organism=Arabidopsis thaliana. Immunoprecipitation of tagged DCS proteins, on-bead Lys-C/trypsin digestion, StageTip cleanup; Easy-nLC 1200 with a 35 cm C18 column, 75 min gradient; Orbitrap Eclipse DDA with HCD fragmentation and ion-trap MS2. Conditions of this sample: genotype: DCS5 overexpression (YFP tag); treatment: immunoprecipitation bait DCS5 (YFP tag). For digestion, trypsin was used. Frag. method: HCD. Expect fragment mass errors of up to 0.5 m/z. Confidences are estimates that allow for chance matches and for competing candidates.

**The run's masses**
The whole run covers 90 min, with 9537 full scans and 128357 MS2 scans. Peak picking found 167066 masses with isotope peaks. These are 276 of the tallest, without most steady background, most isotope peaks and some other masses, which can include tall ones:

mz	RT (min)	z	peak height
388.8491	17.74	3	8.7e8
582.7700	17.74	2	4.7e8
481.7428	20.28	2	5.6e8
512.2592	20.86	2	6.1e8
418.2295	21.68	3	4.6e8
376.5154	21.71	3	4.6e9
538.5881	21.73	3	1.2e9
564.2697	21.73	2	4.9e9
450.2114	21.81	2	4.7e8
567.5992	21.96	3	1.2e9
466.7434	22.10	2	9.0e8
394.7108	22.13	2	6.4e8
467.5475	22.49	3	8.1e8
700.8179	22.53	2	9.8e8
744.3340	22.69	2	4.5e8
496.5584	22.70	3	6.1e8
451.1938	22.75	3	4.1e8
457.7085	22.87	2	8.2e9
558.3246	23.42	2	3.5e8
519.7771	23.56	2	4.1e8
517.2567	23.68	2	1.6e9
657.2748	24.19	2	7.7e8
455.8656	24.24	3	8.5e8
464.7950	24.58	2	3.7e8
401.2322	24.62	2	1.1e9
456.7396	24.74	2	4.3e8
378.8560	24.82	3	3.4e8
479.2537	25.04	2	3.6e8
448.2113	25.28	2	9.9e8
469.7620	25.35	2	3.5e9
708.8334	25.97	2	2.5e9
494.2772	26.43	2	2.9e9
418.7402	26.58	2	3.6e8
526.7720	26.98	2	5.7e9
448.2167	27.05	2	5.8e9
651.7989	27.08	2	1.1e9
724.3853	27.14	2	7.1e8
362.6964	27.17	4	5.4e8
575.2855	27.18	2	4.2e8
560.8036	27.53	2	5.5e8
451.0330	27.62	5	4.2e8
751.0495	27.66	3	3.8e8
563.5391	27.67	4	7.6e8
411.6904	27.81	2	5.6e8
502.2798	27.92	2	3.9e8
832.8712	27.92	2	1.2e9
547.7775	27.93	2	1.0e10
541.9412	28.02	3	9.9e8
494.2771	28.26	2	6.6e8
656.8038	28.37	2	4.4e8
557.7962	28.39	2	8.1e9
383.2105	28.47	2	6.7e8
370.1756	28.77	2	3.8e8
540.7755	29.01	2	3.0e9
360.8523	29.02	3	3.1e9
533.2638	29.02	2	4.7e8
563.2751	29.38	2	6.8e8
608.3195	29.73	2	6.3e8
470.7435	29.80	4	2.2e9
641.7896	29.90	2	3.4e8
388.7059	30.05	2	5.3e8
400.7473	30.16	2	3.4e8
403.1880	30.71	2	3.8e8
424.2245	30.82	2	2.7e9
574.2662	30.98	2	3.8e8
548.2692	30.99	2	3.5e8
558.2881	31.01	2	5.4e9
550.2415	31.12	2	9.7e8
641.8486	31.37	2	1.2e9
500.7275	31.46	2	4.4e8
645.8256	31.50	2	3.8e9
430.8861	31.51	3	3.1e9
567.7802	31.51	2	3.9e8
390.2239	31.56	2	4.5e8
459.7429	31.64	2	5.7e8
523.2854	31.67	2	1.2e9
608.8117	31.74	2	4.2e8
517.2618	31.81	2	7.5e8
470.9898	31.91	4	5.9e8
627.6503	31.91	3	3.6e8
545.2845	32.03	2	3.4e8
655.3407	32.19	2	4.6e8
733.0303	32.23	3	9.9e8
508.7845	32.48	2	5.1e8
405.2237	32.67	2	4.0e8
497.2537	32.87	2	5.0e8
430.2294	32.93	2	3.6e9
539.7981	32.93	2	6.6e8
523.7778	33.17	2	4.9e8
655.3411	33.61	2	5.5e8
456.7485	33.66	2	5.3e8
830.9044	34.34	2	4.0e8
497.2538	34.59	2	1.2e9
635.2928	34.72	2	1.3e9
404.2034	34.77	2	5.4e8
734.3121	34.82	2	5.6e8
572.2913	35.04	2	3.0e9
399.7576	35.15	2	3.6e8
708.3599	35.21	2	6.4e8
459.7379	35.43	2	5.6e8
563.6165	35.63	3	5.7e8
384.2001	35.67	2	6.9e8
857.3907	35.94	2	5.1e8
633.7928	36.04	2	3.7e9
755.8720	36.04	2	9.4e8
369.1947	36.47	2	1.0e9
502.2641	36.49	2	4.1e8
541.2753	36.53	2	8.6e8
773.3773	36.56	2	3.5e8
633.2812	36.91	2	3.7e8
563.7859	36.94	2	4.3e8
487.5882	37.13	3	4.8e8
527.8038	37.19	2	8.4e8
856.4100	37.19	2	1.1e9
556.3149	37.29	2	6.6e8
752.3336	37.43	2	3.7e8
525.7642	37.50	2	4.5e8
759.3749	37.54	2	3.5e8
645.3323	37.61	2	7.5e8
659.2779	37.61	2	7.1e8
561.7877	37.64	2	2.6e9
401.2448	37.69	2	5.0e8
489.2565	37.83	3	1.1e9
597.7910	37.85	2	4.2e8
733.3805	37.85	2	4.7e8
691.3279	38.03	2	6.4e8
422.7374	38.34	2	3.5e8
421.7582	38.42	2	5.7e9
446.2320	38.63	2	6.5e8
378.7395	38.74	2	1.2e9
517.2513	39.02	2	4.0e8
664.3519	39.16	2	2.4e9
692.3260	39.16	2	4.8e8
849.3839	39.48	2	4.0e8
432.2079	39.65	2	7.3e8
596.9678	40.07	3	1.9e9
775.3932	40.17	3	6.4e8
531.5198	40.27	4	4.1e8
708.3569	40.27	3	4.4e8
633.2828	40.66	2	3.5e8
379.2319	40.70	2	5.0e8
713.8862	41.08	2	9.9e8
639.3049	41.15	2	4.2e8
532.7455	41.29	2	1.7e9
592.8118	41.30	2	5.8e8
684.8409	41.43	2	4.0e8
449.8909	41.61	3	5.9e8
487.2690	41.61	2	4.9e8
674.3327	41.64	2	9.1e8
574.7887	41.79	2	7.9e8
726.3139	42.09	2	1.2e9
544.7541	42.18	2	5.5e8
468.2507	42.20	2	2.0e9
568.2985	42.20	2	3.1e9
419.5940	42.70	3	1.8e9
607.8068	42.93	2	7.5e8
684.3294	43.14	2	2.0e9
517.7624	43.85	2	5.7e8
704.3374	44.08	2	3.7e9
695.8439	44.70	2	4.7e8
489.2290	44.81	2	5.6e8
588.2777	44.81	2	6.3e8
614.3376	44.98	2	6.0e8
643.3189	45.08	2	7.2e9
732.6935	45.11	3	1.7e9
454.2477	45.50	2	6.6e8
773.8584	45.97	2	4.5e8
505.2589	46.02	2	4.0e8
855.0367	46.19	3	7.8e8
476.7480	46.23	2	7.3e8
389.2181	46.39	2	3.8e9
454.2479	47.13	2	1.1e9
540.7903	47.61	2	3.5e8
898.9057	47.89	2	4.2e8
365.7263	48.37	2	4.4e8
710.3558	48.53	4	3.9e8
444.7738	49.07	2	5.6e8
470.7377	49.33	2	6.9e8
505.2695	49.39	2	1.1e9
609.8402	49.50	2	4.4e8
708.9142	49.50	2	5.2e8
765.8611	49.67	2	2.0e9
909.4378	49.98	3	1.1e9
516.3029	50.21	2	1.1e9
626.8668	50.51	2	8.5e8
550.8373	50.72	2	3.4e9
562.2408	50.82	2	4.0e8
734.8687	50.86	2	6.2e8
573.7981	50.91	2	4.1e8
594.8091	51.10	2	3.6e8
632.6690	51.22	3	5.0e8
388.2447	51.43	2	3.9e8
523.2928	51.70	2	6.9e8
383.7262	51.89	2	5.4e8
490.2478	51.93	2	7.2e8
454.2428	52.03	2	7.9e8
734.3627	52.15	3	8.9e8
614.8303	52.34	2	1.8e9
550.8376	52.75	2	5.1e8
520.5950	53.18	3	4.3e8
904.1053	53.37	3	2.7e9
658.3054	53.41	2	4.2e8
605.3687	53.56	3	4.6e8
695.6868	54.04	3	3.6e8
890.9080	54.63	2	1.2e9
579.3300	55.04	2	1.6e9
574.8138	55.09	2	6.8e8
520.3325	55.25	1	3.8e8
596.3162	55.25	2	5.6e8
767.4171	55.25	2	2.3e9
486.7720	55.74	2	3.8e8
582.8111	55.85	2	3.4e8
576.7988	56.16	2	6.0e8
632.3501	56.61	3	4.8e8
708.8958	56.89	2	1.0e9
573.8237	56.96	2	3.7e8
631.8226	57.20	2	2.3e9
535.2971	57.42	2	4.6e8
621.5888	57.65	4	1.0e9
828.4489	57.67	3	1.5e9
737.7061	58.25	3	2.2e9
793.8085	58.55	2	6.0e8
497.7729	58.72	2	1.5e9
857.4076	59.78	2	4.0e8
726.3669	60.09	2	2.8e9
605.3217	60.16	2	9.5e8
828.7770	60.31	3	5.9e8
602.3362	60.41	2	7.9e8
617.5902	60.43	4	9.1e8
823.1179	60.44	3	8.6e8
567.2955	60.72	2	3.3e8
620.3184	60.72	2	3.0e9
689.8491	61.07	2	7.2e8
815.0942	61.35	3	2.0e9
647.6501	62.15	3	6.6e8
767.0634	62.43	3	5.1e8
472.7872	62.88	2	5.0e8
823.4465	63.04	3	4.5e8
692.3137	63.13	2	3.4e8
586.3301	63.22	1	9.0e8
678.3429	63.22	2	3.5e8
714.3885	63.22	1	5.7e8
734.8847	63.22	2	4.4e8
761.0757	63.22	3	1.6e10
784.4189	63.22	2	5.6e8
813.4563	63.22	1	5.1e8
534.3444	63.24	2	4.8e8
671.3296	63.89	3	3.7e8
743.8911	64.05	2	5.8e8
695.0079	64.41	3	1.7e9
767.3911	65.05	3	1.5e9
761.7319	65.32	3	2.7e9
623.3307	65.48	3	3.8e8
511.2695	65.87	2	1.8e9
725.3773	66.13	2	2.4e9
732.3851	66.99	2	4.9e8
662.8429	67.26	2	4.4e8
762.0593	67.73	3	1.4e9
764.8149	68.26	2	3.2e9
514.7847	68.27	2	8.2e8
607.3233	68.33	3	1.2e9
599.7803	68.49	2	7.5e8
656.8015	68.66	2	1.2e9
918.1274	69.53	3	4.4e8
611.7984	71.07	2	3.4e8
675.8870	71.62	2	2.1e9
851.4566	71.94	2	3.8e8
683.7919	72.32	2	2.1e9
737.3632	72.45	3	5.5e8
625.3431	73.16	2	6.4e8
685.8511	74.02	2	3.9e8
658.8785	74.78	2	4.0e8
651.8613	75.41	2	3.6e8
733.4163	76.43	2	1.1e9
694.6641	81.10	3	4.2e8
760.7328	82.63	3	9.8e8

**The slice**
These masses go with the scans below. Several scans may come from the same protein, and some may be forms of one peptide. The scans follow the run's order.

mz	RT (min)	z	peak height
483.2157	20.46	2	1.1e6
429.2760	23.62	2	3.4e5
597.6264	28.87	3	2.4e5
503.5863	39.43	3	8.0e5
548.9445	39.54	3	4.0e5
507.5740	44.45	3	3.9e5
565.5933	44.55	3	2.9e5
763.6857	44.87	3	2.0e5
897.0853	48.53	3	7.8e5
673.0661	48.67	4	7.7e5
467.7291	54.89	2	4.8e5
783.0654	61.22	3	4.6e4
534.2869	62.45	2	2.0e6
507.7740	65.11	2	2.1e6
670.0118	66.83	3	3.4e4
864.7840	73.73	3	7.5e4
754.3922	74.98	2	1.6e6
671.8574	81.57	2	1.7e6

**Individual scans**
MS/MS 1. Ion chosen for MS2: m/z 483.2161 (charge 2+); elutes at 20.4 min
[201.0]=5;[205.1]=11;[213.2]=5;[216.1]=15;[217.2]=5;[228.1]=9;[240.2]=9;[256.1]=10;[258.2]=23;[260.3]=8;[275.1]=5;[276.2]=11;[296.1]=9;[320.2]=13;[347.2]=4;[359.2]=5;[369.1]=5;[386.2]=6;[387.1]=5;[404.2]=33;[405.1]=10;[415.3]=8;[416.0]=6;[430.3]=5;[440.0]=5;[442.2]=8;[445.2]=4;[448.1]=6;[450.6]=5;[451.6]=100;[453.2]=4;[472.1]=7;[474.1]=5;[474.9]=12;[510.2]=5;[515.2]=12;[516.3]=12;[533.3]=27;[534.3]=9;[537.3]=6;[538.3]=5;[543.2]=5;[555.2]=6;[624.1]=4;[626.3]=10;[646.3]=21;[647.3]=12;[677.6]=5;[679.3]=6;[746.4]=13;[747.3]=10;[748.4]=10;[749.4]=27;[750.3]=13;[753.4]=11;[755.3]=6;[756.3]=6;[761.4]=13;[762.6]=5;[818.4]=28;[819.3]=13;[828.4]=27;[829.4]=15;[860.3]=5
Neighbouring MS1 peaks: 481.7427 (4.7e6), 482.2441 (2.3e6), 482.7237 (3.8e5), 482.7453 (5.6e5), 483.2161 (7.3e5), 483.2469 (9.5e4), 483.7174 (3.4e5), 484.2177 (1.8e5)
Proposed peptides:
* M(+15.99)GDIEGAEK - 0.99
Peak identities:
205.1  b2
258.2  y2-H2O or y5-H2O^2
276.2  y2
320.2  b3
347.2  y3
386.2  y4-H2O
404.2  y4
405.1  y4 13C
515.2  y5-H2O
533.3  y5
534.3  y5 13C
646.3  y6
761.4  y7
762.6  y7 13C
818.4  y8

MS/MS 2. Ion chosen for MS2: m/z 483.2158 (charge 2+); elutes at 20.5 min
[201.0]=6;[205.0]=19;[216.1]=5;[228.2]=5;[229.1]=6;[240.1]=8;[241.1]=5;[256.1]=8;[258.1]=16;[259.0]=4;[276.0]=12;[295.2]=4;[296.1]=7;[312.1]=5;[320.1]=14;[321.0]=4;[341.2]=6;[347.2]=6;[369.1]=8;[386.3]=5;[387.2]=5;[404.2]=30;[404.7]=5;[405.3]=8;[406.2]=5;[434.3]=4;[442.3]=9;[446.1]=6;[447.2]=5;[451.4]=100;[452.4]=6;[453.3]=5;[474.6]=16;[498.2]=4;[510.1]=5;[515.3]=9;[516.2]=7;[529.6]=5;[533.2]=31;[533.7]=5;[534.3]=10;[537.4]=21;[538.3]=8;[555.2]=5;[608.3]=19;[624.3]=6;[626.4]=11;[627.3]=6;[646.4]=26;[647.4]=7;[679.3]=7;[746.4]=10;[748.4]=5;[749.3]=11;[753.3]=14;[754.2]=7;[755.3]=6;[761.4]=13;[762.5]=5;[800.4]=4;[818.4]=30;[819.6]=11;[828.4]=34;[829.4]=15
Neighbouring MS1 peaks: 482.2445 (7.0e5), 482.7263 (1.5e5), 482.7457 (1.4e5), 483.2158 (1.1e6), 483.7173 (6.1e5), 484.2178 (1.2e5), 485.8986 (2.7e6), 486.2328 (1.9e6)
Same precursor as scan 1 and at about the same time. The peaks in common include that scan's b3, y2, y3, y4, y5, y6, y7 and y8.
Proposed peptides:
* M(+15.99)GDIEGAEK - 0.99
Peak identities:
205.0  b2
258.1  y2-H2O or y5-H2O^2
276.0  y2
320.1  b3
347.2  y3
386.3  y4-H2O
404.2  y4
515.3  y5-H2O
533.2  y5
646.4  y6
647.4  y6 13C
761.4  y7
762.5  y7 13C
800.4  y8-H2O
818.4  y8

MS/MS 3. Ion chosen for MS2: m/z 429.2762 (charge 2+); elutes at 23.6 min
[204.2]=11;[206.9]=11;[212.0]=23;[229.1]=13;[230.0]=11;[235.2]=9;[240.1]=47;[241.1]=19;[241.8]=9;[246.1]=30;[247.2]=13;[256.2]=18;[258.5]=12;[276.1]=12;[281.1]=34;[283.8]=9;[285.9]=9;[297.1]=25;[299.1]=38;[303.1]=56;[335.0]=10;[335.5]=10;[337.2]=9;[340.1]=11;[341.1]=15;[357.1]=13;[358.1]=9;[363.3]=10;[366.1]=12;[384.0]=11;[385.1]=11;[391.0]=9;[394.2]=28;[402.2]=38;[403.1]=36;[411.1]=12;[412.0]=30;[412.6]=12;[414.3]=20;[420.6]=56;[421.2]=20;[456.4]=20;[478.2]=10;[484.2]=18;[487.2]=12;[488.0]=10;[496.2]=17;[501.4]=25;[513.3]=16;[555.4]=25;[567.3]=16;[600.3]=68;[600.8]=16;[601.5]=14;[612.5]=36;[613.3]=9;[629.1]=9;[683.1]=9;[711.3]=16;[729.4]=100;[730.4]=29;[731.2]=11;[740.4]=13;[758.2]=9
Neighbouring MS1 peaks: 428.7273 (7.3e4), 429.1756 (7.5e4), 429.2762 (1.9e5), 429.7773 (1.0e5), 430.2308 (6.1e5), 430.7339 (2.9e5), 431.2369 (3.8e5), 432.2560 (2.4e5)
Proposed peptides:
* KEVVVGVK - 0.99
Peak identities:
240.1  b2-H2O
246.1  y2
303.1  y3
340.1  b3-NH3
357.1  b3
402.2  y4
420.6  p-H2O^2
456.4  b4
501.4  y5
555.4  b5
600.3  y6
612.5  b6
711.3  b7
729.4  y7
730.4  y7 13C

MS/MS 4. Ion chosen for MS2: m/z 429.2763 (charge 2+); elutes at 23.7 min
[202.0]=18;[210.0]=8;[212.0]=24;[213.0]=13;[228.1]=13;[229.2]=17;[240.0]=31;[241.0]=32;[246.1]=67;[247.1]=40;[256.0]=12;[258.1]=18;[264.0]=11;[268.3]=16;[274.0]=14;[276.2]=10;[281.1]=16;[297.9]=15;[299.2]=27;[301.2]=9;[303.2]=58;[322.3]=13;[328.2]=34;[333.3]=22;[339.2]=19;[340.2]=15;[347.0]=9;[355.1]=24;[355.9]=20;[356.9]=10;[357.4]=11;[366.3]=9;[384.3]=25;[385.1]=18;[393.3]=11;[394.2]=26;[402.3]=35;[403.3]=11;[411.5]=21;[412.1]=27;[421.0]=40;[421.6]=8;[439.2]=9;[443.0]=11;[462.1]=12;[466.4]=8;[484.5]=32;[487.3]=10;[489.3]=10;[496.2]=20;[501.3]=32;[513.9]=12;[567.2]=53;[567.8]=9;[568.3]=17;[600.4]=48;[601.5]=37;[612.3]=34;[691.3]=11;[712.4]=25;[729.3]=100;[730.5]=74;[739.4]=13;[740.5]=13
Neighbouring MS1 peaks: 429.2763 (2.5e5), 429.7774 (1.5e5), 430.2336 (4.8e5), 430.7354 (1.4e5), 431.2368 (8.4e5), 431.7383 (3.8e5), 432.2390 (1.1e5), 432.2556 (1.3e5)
Same precursor as scan 3 and at about the same time. Recurring here: that scan's b6, y2, y3, y4, y5, y6 and y7.
Proposed peptides:
* KEVVVGVK - 0.99
Peak identities:
228.1  y2-H2O
241.0  b2-NH3
246.1  y2
258.1  b2
303.2  y3
339.2  b3-H2O
402.3  y4
403.3  y4 13C
439.2  b4-NH3
501.3  y5
600.4  y6
612.3  b6
729.3  y7

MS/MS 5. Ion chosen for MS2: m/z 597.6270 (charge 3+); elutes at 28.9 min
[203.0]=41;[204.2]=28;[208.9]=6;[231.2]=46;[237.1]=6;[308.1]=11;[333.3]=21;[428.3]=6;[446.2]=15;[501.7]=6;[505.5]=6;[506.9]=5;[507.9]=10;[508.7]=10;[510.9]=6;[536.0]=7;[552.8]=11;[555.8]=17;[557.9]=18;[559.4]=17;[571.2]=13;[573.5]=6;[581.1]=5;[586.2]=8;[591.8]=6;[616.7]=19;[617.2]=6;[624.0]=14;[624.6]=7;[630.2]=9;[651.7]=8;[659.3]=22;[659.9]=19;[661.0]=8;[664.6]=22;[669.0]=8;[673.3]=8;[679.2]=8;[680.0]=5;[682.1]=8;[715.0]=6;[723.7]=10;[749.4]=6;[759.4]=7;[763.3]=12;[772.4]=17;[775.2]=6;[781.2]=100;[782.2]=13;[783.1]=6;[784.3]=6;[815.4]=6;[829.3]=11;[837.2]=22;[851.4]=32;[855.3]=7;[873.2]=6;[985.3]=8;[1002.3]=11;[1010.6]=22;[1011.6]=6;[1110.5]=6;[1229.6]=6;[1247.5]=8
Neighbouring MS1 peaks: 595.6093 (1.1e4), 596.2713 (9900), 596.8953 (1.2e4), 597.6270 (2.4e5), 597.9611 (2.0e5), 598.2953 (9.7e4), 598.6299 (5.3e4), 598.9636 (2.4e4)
Proposed peptides:
* TENEAHVHNEALLEGK - 0.99
Peak identities:
203.0  a2
204.2  y2
231.2  b2
333.3  y3
446.2  a4 or y4
507.9  b9-H2O^2
555.8  y10^2
559.4  y5
591.8  p-H2O^3
616.7  b11^2
624.0  y11^2
659.3  y12^2
673.3  b12^2
715.0  y13-H2O^2
723.7  y13^2
759.4  y7
781.2  y14^2
1010.6  y9
1011.6  y9 13C

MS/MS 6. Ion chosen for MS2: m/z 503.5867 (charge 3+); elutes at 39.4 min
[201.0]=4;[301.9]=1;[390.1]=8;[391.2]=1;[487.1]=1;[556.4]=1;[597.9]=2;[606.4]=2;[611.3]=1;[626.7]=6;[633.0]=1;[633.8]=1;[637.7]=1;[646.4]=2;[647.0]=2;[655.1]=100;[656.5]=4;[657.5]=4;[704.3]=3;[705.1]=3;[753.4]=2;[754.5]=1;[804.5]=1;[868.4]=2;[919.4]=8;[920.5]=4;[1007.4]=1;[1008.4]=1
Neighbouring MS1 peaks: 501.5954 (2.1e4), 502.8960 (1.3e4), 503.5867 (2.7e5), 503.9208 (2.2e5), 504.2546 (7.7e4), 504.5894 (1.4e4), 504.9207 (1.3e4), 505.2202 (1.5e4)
Proposed peptides:
* TVGGGIRDFTDASGR - 0.99
Peak identities:
201.0  b2
390.1  y4
391.2  y4 13C
626.7  y12^2
655.1  y13^2
704.3  y14^2
753.4  y7
868.4  y8

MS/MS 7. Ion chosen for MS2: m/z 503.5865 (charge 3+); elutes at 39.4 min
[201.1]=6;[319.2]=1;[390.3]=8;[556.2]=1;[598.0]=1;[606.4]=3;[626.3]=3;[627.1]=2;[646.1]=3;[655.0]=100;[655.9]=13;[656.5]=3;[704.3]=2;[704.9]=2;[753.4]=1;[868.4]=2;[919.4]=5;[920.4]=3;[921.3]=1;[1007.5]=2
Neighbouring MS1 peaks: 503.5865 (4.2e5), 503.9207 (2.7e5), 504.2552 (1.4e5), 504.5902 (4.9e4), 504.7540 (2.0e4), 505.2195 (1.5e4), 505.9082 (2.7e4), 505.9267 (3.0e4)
The same precursor as scan 6 and at about the same time. The peaks in common include scan 6's b2, y4, y7, y8, y12^2 and y13^2.
Proposed peptides:
* TVGGGIRDFTDASGR - 0.99
Peak identities:
201.1  b2
319.2  y3
390.3  y4
606.4  y6
626.3  y12^2
655.0  y13^2
753.4  y7
868.4  y8

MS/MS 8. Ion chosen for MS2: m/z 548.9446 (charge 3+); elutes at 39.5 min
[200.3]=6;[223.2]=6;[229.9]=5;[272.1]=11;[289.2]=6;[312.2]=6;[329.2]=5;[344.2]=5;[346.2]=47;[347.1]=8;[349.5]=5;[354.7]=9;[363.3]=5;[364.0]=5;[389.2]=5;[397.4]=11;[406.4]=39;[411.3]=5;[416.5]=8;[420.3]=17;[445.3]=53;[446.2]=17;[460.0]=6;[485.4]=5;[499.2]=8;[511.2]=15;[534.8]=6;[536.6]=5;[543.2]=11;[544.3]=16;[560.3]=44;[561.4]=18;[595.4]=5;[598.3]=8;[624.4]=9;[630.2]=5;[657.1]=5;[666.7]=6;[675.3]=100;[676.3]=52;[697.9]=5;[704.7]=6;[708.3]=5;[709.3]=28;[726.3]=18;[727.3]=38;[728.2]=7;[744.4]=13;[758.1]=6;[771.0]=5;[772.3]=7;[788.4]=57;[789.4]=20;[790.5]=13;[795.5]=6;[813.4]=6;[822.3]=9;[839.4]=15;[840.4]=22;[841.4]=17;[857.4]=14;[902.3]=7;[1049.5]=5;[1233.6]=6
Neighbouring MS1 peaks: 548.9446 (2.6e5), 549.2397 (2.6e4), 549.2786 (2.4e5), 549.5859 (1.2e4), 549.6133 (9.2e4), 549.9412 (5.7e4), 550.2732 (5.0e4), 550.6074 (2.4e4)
Proposed peptides:
* QVGKDSEILDDVGNR - 0.99
Peak identities:
223.2  y4^2
272.1  y2-NH3
289.2  y2
346.2  y3
420.3  b8-H2O^2
445.3  y4
446.2  y4 13C
511.2  b5-NH3
560.3  y5
561.4  y5 13C
598.3  b6-NH3
675.3  y6
676.3  y6 13C
709.3  y13^2
744.4  b7
788.4  y7
789.4  y7 13C
839.4  b8-H2O
840.4  b8-NH3
857.4  b8

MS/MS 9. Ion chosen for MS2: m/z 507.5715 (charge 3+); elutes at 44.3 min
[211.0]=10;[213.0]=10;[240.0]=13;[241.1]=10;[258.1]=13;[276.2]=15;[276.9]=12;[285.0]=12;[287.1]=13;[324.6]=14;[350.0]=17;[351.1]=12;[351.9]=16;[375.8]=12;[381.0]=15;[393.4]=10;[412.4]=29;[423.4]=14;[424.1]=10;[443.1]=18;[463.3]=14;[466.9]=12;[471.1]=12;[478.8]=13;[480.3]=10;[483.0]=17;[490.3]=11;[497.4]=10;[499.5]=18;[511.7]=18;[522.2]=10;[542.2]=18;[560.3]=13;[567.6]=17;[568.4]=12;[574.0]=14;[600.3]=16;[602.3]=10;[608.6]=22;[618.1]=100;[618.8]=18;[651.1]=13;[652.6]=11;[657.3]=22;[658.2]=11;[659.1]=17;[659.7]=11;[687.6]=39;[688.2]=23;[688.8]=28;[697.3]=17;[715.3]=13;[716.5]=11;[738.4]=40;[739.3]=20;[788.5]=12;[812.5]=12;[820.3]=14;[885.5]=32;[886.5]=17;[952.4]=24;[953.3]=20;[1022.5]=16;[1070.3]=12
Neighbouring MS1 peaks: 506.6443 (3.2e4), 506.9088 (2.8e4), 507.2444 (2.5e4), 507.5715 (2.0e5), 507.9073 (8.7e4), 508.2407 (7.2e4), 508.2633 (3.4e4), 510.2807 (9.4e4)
Proposed peptides:
* GAGTPDHFSEVFEK - 0.99
Peak identities:
276.2  y2
287.1  b4
423.4  y3
511.7  y8^2
522.2  y4
618.1  y10^2
687.6  b13^2
738.4  y6
739.3  y6 13C
885.5  y7
886.5  y7 13C
1022.5  y8

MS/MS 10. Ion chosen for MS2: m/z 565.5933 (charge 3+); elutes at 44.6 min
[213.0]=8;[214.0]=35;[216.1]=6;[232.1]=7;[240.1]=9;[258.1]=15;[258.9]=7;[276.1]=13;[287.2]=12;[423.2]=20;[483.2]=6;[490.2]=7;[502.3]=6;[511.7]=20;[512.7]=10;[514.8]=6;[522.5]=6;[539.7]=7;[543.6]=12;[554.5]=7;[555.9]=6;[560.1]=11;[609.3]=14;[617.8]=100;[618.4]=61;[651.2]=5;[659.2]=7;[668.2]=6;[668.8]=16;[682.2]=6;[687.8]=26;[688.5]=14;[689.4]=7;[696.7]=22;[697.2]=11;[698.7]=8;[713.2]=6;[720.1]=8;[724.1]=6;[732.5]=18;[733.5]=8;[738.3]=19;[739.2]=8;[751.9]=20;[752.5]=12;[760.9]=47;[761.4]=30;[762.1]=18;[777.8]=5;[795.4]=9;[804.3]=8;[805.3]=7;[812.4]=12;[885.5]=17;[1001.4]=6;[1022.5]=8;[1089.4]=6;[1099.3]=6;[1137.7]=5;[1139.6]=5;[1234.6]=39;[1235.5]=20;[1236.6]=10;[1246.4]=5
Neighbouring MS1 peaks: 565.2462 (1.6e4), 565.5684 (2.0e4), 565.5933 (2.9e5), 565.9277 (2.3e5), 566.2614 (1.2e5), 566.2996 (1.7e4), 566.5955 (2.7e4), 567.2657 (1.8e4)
Compared with scan 9, the neutral mass is about 174.07 Da heavier. Recurring here: that scan's y2, y3, y6, y7, y8, y8^2 and y10^2.
Proposed peptides:
* SSGAGTPDHFSEVFEK - 0.99
Peak identities:
214.0  b3-H2O
232.1  b3
258.1  y2-H2O
276.1  y2
423.2  y3
511.7  y8^2
609.3  y10-NH3^2 or y10-H2O^2
617.8  y10^2
651.2  y5
659.2  y11-H2O^2
668.8  y11^2
687.8  y12-H2O^2
696.7  y12^2
732.5  y13^2
738.3  y6
739.2  y6 13C
751.9  y14-H2O^2
760.9  y14^2
795.4  y15-H2O^2
804.3  y15^2
885.5  y7
1022.5  y8
1234.6  y10
1235.5  y10 13C

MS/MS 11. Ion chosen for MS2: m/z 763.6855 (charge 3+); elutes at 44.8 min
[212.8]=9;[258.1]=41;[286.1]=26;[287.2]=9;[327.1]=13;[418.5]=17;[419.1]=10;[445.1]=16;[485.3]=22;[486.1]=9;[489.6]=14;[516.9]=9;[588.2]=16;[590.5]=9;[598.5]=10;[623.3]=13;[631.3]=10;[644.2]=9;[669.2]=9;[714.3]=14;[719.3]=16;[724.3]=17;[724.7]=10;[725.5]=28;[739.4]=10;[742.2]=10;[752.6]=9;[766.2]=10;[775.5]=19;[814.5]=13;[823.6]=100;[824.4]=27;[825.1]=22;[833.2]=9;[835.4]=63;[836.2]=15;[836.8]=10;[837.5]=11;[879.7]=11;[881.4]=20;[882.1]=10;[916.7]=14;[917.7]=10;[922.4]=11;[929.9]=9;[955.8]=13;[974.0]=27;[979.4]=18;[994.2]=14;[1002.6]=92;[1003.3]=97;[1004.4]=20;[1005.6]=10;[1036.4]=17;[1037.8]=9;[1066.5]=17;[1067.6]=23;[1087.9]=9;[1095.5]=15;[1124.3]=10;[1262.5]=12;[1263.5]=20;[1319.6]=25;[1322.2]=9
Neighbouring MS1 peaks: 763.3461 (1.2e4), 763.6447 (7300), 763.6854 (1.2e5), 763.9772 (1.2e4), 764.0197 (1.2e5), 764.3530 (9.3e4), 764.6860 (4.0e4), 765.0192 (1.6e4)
Proposed peptides:
* VWGDADPTKGPVSGSPDMSETR - 0.99
Peak identities:
258.1  a2
286.1  b2
623.3  y5
644.2  b6
724.3  y14^2
823.6  y16^2
825.1  b17-H2O^2
835.4  y7
836.2  y7 13C
881.4  y17^2
916.7  y18^2
922.4  y8
974.0  y19^2
979.4  y9
1002.6  y20^2
1066.5  y10
1095.5  y21^2
1262.5  y12
1319.6  y13

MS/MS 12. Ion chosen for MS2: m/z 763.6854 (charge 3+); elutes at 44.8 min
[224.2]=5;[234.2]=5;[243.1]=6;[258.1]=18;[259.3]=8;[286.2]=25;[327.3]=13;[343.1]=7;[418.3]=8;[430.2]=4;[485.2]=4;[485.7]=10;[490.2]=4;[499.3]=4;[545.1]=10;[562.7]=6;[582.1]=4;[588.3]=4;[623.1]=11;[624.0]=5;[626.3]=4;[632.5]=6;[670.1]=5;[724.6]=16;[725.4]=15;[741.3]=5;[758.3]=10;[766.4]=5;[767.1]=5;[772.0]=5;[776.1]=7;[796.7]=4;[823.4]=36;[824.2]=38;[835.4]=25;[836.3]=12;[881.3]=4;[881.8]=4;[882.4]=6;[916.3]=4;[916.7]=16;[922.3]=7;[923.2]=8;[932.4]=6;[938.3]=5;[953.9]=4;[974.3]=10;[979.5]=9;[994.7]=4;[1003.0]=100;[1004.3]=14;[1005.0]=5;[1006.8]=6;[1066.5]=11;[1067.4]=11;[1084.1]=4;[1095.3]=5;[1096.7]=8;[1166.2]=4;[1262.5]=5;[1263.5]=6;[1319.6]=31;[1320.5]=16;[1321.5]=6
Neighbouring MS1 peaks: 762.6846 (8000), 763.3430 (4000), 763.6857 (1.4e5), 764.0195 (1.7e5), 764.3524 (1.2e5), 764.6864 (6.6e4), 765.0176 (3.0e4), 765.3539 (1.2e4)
The same precursor as scan 11 and at about the same time. Shared peaks include scan 11's y9, y10, y12, y13, y14^2, y16^2, y18^2 and y19^2.
Proposed peptides:
* VWGDADPTKGPVSGSPDMSETR - 0.99
Peak identities:
258.1  a2 or y2-H2O
286.2  b2
343.1  b3
418.3  y7^2
430.2  a4
485.7  b9^2
490.2  y9^2
562.7  b11^2
626.3  b6-H2O
724.6  y14^2
741.3  b7
823.4  y16^2
835.4  y7
836.3  y7 13C
916.7  y18^2
922.3  y8
974.3  y19^2
979.5  y9
1066.5  y10
1262.5  y12
1319.6  y13
1320.5  y13 13C

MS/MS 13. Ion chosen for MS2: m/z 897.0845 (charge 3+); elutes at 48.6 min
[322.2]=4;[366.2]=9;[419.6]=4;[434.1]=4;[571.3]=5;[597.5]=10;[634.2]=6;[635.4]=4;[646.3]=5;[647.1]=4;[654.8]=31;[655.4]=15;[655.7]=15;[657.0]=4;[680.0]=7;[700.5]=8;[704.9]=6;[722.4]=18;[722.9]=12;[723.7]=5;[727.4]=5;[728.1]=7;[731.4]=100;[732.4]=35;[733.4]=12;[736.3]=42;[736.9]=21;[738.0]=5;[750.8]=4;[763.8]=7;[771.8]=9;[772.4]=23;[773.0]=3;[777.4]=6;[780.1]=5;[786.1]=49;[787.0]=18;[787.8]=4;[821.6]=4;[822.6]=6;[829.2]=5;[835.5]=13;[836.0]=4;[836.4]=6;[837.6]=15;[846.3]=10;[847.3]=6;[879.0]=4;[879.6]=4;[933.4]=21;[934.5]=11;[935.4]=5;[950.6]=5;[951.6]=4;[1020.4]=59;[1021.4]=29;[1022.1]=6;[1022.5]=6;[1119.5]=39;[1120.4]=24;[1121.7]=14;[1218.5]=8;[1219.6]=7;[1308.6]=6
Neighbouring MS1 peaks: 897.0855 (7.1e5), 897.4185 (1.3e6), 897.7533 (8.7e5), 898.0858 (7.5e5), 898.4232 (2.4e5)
Proposed peptides:
* KEEAIEHLGADDYVVSSDPAEMQR - 0.99
Peak identities:
366.2  y6^2
434.1  y3
571.3  b5
597.5  b11^2
634.2  y5
654.8  b12^2
700.5  b6
731.4  y6
732.4  y6 13C
736.3  b13^2
786.1  b14^2
835.5  b15^2
837.6  b7
846.3  y7
847.3  y7 13C
879.0  b16^2
933.4  y8
934.5  y8 13C
950.6  b8
951.6  b8 13C
1020.4  y9
1021.4  y9 13C
1119.5  y10
1120.4  y10 13C
1218.5  y11
1219.6  y11 13C
1308.6  b12

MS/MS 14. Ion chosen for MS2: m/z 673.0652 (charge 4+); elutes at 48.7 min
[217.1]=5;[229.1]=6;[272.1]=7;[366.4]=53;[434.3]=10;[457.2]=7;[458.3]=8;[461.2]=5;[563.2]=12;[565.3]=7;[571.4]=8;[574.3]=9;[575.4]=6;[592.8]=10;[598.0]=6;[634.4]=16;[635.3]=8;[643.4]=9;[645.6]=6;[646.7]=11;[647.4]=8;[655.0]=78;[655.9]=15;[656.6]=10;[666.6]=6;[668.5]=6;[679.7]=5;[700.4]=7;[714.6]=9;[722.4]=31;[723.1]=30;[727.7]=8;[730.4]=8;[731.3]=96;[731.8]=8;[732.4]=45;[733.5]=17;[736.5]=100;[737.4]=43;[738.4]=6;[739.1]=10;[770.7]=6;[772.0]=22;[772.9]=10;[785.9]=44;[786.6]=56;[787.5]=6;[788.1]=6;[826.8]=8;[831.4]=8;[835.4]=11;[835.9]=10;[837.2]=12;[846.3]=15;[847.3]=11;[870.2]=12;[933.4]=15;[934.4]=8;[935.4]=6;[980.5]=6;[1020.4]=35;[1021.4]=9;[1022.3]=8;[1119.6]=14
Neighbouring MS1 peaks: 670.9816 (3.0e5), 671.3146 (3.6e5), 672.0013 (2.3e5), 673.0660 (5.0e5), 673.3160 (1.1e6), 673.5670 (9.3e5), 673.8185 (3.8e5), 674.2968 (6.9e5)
The same neutral mass as scan 13, in a different charge state and at about the same time. Recurring here: scan 13's y3, y5, y6, y6^2, y7, y8, y9 and y10.
Proposed peptides:
* KEEAIEHLGADDYVVSSDPAEMQR - 0.99
Peak identities:
366.4  y6^2
434.3  y3
458.3  b4
563.2  y4
571.4  b5
634.4  y5
635.3  y5 13C
655.0  b12^2
700.4  b6
731.3  y6
736.5  b13^2
785.9  b14^2
835.4  b15^2
846.3  y7
870.2  b16-H2O^2 or y16^2
933.4  y8
934.4  y8 13C
1020.4  y9
1021.4  y9 13C
1119.6  y10

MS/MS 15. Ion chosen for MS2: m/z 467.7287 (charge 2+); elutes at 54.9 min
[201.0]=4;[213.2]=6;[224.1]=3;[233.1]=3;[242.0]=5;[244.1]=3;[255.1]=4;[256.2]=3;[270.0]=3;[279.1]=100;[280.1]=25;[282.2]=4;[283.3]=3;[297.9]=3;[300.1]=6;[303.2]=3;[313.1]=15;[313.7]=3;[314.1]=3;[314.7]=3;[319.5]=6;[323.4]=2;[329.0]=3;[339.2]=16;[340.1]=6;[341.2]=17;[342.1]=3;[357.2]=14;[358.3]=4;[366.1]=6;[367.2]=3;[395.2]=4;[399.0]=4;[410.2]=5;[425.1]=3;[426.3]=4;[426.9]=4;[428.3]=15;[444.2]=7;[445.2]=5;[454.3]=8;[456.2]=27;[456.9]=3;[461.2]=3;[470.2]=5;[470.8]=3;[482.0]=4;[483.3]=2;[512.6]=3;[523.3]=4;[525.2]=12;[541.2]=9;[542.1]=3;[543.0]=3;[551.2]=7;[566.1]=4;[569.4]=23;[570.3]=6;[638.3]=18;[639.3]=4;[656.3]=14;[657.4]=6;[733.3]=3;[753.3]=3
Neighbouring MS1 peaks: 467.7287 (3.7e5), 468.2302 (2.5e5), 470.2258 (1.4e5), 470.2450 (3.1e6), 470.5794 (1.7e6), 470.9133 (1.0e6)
Proposed peptides:
* DPSGVLSPY - 0.99
Peak identities:
279.1  y2
282.2  b3-H2O
300.1  b3
339.2  b4-H2O
357.2  b4
358.3  b4 13C
366.1  y3
456.2  b5
541.2  a6
569.4  b6
570.3  b6 13C
638.3  b7-H2O
639.3  b7-H2O 13C
656.3  b7
657.4  b7 13C
753.3  b8

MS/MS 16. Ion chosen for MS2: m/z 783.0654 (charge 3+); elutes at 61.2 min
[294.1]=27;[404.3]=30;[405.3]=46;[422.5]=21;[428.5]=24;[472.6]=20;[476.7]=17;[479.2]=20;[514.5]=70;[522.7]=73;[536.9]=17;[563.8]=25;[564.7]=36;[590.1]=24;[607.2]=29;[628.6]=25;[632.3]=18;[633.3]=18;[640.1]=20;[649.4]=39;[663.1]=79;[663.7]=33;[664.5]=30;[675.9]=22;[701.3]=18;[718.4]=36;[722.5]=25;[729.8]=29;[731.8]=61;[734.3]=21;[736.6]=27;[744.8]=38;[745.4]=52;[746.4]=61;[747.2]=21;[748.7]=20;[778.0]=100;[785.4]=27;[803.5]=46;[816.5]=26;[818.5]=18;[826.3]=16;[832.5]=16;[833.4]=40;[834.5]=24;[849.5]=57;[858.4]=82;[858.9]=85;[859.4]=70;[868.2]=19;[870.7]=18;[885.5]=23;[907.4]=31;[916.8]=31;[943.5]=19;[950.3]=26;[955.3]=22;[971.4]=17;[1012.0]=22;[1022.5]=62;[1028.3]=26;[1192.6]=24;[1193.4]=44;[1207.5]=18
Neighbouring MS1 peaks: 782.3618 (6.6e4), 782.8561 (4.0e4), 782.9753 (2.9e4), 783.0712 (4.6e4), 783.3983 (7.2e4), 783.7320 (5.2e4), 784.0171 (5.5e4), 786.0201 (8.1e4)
Proposed peptides:
* RDETPFSHGQGLYINPIQFK - 0.99
Peak identities:
294.1  y2
404.3  y3-H2O
422.5  y3
514.5  b9^2
607.2  b11^2
632.3  y5
663.1  b12^2
744.8  b13^2
746.4  y6
833.4  b7
834.5  b7 13C
858.4  b15^2
907.4  b16^2
1022.5  y8
1192.6  y10

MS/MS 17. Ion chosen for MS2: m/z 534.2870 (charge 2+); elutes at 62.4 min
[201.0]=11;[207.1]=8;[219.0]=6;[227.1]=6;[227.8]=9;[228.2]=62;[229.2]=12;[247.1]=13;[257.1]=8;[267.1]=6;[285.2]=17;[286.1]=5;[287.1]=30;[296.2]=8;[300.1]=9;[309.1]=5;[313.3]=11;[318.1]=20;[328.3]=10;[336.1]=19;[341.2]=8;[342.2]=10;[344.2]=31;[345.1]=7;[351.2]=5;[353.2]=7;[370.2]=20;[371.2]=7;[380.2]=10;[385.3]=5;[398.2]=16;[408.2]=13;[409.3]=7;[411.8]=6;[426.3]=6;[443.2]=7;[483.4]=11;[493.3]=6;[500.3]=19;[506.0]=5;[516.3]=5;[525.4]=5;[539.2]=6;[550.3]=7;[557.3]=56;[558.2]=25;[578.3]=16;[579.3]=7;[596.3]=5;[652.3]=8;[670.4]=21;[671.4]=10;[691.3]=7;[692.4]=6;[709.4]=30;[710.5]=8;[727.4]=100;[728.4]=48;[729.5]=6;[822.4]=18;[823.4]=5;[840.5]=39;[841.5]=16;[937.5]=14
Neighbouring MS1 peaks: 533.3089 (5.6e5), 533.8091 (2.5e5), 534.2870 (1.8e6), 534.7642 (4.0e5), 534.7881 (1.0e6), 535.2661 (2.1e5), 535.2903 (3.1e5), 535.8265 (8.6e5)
Proposed peptides:
* GGILGLGGVGHM - 0.99
Peak identities:
228.2  b3
287.1  y2
313.3  a4
341.2  b4
344.2  y3
370.2  a5
380.2  b5-H2O
398.2  b5
443.2  y4
483.4  a6
493.3  b6-H2O
500.3  y5
525.4  p-H2O^2
539.2  y6-H2O
550.3  b7-H2O
557.3  y6
558.2  y6 13C
652.3  y7-H2O
670.4  y7
671.4  y7 13C
727.4  y8
728.4  y8 13C
822.4  y9-H2O
823.4  y9-H2O 13C
840.5  y9
841.5  y9 13C

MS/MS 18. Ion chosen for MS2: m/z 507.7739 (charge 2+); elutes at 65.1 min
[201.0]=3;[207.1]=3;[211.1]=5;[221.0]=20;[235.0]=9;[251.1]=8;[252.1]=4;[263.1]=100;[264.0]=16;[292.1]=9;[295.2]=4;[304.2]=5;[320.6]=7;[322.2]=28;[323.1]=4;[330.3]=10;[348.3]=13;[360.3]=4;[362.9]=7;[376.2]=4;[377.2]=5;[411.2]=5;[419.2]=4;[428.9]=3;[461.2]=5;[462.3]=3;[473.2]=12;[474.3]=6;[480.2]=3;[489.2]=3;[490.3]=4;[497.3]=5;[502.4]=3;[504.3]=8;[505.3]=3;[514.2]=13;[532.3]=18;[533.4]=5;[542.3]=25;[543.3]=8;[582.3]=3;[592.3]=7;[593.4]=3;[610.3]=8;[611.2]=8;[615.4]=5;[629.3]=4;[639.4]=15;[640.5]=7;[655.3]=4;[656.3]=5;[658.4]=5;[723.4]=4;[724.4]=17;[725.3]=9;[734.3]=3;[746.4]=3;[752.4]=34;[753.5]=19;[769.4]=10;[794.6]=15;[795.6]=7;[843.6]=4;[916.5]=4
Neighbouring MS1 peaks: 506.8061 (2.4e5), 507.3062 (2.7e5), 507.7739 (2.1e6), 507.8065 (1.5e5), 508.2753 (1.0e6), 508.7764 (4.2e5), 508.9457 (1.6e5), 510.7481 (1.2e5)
Proposed peptides:
* GYALHPLPF - 0.99
Peak identities:
221.0  b2
263.1  y2
292.1  b3
376.2  y3
473.2  y4
514.2  a5
542.3  b5
543.3  b5 13C
610.3  y5
639.4  b6
640.5  b6 13C
723.4  y6
724.4  a7
734.3  b7-H2O
752.4  b7
753.5  b7 13C
794.6  y7
795.6  y7 13C

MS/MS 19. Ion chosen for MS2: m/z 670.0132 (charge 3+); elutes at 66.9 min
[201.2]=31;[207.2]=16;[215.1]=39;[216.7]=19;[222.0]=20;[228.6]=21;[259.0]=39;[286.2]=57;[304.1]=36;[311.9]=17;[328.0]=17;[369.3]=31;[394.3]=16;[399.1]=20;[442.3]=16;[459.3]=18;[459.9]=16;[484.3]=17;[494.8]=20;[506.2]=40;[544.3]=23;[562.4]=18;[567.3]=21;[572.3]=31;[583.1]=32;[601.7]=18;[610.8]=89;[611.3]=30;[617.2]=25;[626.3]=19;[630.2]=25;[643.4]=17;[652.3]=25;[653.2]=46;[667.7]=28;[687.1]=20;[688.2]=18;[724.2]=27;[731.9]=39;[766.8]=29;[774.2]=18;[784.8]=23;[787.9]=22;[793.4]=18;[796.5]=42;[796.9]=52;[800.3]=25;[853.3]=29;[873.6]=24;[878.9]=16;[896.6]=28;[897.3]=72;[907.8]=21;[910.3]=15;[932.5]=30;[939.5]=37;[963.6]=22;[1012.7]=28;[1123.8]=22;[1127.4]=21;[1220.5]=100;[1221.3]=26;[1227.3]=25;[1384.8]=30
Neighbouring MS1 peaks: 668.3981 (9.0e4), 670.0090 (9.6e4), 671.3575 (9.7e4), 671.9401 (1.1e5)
Proposed peptides:
* SESLEEIPIHDELIRID - 0.99
Peak identities:
259.0  y4^2
304.1  b3
399.1  b4-H2O
506.2  y8^2
562.4  y9^2
610.8  y10^2
667.7  y11^2
731.9  y12^2
796.9  y13^2
853.3  y14^2
873.6  y7
896.6  y15^2
1123.8  y9
1220.5  y10

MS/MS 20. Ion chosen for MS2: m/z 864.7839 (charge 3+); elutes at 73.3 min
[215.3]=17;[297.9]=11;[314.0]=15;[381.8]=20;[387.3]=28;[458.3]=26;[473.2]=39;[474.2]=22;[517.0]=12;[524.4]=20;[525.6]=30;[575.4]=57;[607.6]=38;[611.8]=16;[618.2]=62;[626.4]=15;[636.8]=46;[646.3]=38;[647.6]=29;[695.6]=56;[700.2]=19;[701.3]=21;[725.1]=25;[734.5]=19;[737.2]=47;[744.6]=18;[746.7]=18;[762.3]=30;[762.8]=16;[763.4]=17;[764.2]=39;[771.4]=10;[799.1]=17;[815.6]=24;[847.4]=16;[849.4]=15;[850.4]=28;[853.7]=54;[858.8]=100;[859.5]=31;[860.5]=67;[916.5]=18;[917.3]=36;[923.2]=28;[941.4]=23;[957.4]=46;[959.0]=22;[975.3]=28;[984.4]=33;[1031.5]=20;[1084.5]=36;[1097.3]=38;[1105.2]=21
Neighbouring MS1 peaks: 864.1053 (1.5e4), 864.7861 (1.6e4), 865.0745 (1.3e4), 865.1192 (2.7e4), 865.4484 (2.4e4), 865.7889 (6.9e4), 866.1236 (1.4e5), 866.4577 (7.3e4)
Proposed peptides: no peptide assigned

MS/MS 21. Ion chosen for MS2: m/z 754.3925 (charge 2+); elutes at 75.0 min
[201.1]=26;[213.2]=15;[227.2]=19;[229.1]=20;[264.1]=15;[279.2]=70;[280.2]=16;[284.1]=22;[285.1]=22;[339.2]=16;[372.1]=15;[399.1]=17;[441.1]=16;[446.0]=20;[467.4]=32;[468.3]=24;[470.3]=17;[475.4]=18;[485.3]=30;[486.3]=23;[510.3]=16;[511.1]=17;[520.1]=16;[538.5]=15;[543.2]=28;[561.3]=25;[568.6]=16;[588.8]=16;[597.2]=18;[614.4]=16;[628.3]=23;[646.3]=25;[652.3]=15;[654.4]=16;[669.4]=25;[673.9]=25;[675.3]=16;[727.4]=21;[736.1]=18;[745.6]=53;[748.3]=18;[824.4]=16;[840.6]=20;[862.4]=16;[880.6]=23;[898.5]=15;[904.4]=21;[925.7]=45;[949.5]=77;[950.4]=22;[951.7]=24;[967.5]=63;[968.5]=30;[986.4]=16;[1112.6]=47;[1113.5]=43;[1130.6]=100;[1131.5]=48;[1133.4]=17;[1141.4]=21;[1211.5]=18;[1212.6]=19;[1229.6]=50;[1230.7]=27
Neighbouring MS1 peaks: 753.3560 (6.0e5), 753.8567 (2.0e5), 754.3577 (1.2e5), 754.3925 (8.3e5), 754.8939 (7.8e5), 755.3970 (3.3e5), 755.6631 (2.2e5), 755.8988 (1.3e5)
Proposed peptides:
* ILGSNPSPGGSYVIF - 0.99
Peak identities:
227.2  b2
279.2  y2
284.1  b3
485.3  b5
628.3  y5
652.3  b7-NH3
669.4  b7
745.6  p-H2O^2
862.4  b10-H2O
880.6  b10
949.5  b11-H2O
950.4  b11-H2O 13C
967.5  b11
968.5  b11 13C
1112.6  b12-H2O
1130.6  b12
1131.5  b12 13C
1212.6  b13-NH3
1229.6  b13
1230.7  b13 13C

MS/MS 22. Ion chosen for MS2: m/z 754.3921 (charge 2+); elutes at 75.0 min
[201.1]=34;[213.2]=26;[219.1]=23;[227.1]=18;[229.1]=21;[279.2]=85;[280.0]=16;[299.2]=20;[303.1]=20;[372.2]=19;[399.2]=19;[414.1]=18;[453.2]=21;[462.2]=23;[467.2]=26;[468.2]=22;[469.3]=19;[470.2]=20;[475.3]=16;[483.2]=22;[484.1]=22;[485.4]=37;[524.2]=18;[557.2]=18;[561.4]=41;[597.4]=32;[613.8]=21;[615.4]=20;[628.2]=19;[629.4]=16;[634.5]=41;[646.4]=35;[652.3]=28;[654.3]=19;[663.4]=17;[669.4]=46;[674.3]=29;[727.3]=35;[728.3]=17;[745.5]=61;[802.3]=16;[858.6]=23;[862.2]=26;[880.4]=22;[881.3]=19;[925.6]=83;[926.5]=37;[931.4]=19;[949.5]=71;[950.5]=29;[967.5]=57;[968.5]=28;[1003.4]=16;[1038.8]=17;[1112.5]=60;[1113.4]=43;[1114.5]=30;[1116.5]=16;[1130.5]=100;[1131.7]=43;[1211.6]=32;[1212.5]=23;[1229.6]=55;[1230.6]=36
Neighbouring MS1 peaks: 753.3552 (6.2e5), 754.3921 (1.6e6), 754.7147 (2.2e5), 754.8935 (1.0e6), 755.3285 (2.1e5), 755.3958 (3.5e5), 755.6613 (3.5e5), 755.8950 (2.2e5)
The same precursor as scan 21 and at about the same time. Recurring here: scan 21's b5, b7, b10, b11, b12, b13, y2 and y5.
Proposed peptides:
* ILGSNPSPGGSYVIF - 0.99
Peak identities:
227.1  b2
279.2  y2
467.2  b5-H2O
485.4  b5
628.2  y5
652.3  b7-NH3
669.4  b7
745.5  p-H2O^2
880.4  b10
926.5  y9
949.5  b11-H2O
967.5  b11
968.5  b11 13C
1112.5  b12-H2O
1113.4  b12-H2O 13C
1130.5  b12
1131.7  b12 13C
1211.6  b13-H2O
1212.5  b13-H2O 13C
1229.6  b13
1230.6  b13 13C

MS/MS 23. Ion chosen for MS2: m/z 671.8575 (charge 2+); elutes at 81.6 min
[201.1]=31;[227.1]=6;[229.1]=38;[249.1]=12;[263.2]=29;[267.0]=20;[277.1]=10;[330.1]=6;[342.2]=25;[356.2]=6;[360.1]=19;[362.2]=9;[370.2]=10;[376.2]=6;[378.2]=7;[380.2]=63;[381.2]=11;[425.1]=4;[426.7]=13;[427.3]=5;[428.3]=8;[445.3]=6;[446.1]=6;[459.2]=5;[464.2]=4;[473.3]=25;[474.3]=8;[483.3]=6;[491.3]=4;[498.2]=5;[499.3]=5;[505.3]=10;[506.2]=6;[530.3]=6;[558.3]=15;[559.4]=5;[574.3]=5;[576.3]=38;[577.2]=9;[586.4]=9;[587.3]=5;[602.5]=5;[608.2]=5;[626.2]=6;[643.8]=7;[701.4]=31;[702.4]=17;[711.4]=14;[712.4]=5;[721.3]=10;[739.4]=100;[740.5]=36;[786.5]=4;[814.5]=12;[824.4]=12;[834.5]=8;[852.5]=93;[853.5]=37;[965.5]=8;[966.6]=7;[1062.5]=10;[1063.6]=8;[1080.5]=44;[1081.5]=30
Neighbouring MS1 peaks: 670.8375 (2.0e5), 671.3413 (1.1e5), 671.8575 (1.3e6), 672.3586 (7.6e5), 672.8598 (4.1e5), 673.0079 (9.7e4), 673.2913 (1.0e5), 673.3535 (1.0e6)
Proposed peptides:
* EHLPVYIIDLM - 0.99
Peak identities:
249.1  b2-H2O
263.2  y2
267.0  b2
360.1  y3-H2O
362.2  b3-H2O
370.2  b6^2
378.2  y3
380.2  b3
381.2  b3 13C
426.7  b7^2
459.2  b4-H2O
491.3  y4
558.3  b5-H2O
559.4  b5-H2O 13C
576.3  b5
577.2  b5 13C
586.4  y5-H2O
711.4  a6
721.3  b6-H2O
739.4  b6
740.5  b6 13C
824.4  a7
834.5  b7-H2O
852.5  b7
853.5  b7 13C
965.5  b8
1062.5  b9-H2O
1080.5  b9
1081.5  b9 13C

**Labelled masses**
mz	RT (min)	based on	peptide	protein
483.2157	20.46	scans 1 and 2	M(+15.99)GDIEGAEK	At1g02150
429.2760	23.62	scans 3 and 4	KEVVVGVK	At2g47970 (or a close relative)
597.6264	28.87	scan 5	TENEAHVHNEALLEGK	Mitochondrial ATP synthase D chain-related protein (Q682E1)
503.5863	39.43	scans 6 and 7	TVGGGIRDFTDASGR	HISN4
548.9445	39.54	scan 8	QVGKDSEILDDVGNR	HISN4
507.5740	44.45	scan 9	GAGTPDHFSEVFEK	HISN4
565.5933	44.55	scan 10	SSGAGTPDHFSEVFEK	HISN4
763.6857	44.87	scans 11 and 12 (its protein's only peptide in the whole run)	VWGDADPTKGPVSGSPDMSETR	SIA1 (rests on one peptide)
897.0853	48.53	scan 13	KEEAIEHLGADDYVVSSDPAEMQR	CAD4
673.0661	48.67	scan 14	KEEAIEHLGADDYVVSSDPAEMQR	CAD4
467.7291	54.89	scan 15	DPSGVLSPY	CAD4
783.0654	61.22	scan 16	RDETPFSHGQGLYINPIQFK	LEC
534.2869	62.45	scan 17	GGILGLGGVGHM	CAD4 (or a close relative)
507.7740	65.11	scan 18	GYALHPLPF	At1g02150
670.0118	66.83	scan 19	SESLEEIPIHDELIRID	Mitochondrial ATP synthase D chain-related protein (Q682E1)
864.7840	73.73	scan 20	not assigned	-
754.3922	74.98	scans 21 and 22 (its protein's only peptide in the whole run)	ILGSNPSPGGSYVIF	EMB2768 (rests on one peptide)
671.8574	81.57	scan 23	EHLPVYIIDLM	rps19

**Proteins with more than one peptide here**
- Scans 1, 2 and 18: 2 peptides of Pentatricopeptide repeat-containing protein At1g02150 (At1g02150, Q8LPS6). These scans cover residues 199-207 and 358-366 of its 524 residues.
- Scans 5 and 19: 2 peptides of Mitochondrial ATP synthase D chain-related protein (At2g38580, Q682E1). These scans cover residues 135-150 and 384-400 of its 482 residues.
- Scans 6, 7, 8, 9 and 10: 4 peptides of Imidazole glycerol phosphate synthase hisHF, chloroplastic (HISN4, Q9SZ30). These scans cover residues 187-201, 372-386 and 542-557 of its 592 residues.
- Scans 13, 14, 15 and 17: 3 peptides of Cinnamyl alcohol dehydrogenase 4 (CAD4, P48523). These scans cover residues 18-26, 185-196 and 218-241 of its 365 residues. 1 of the peptides could also come from a close relative.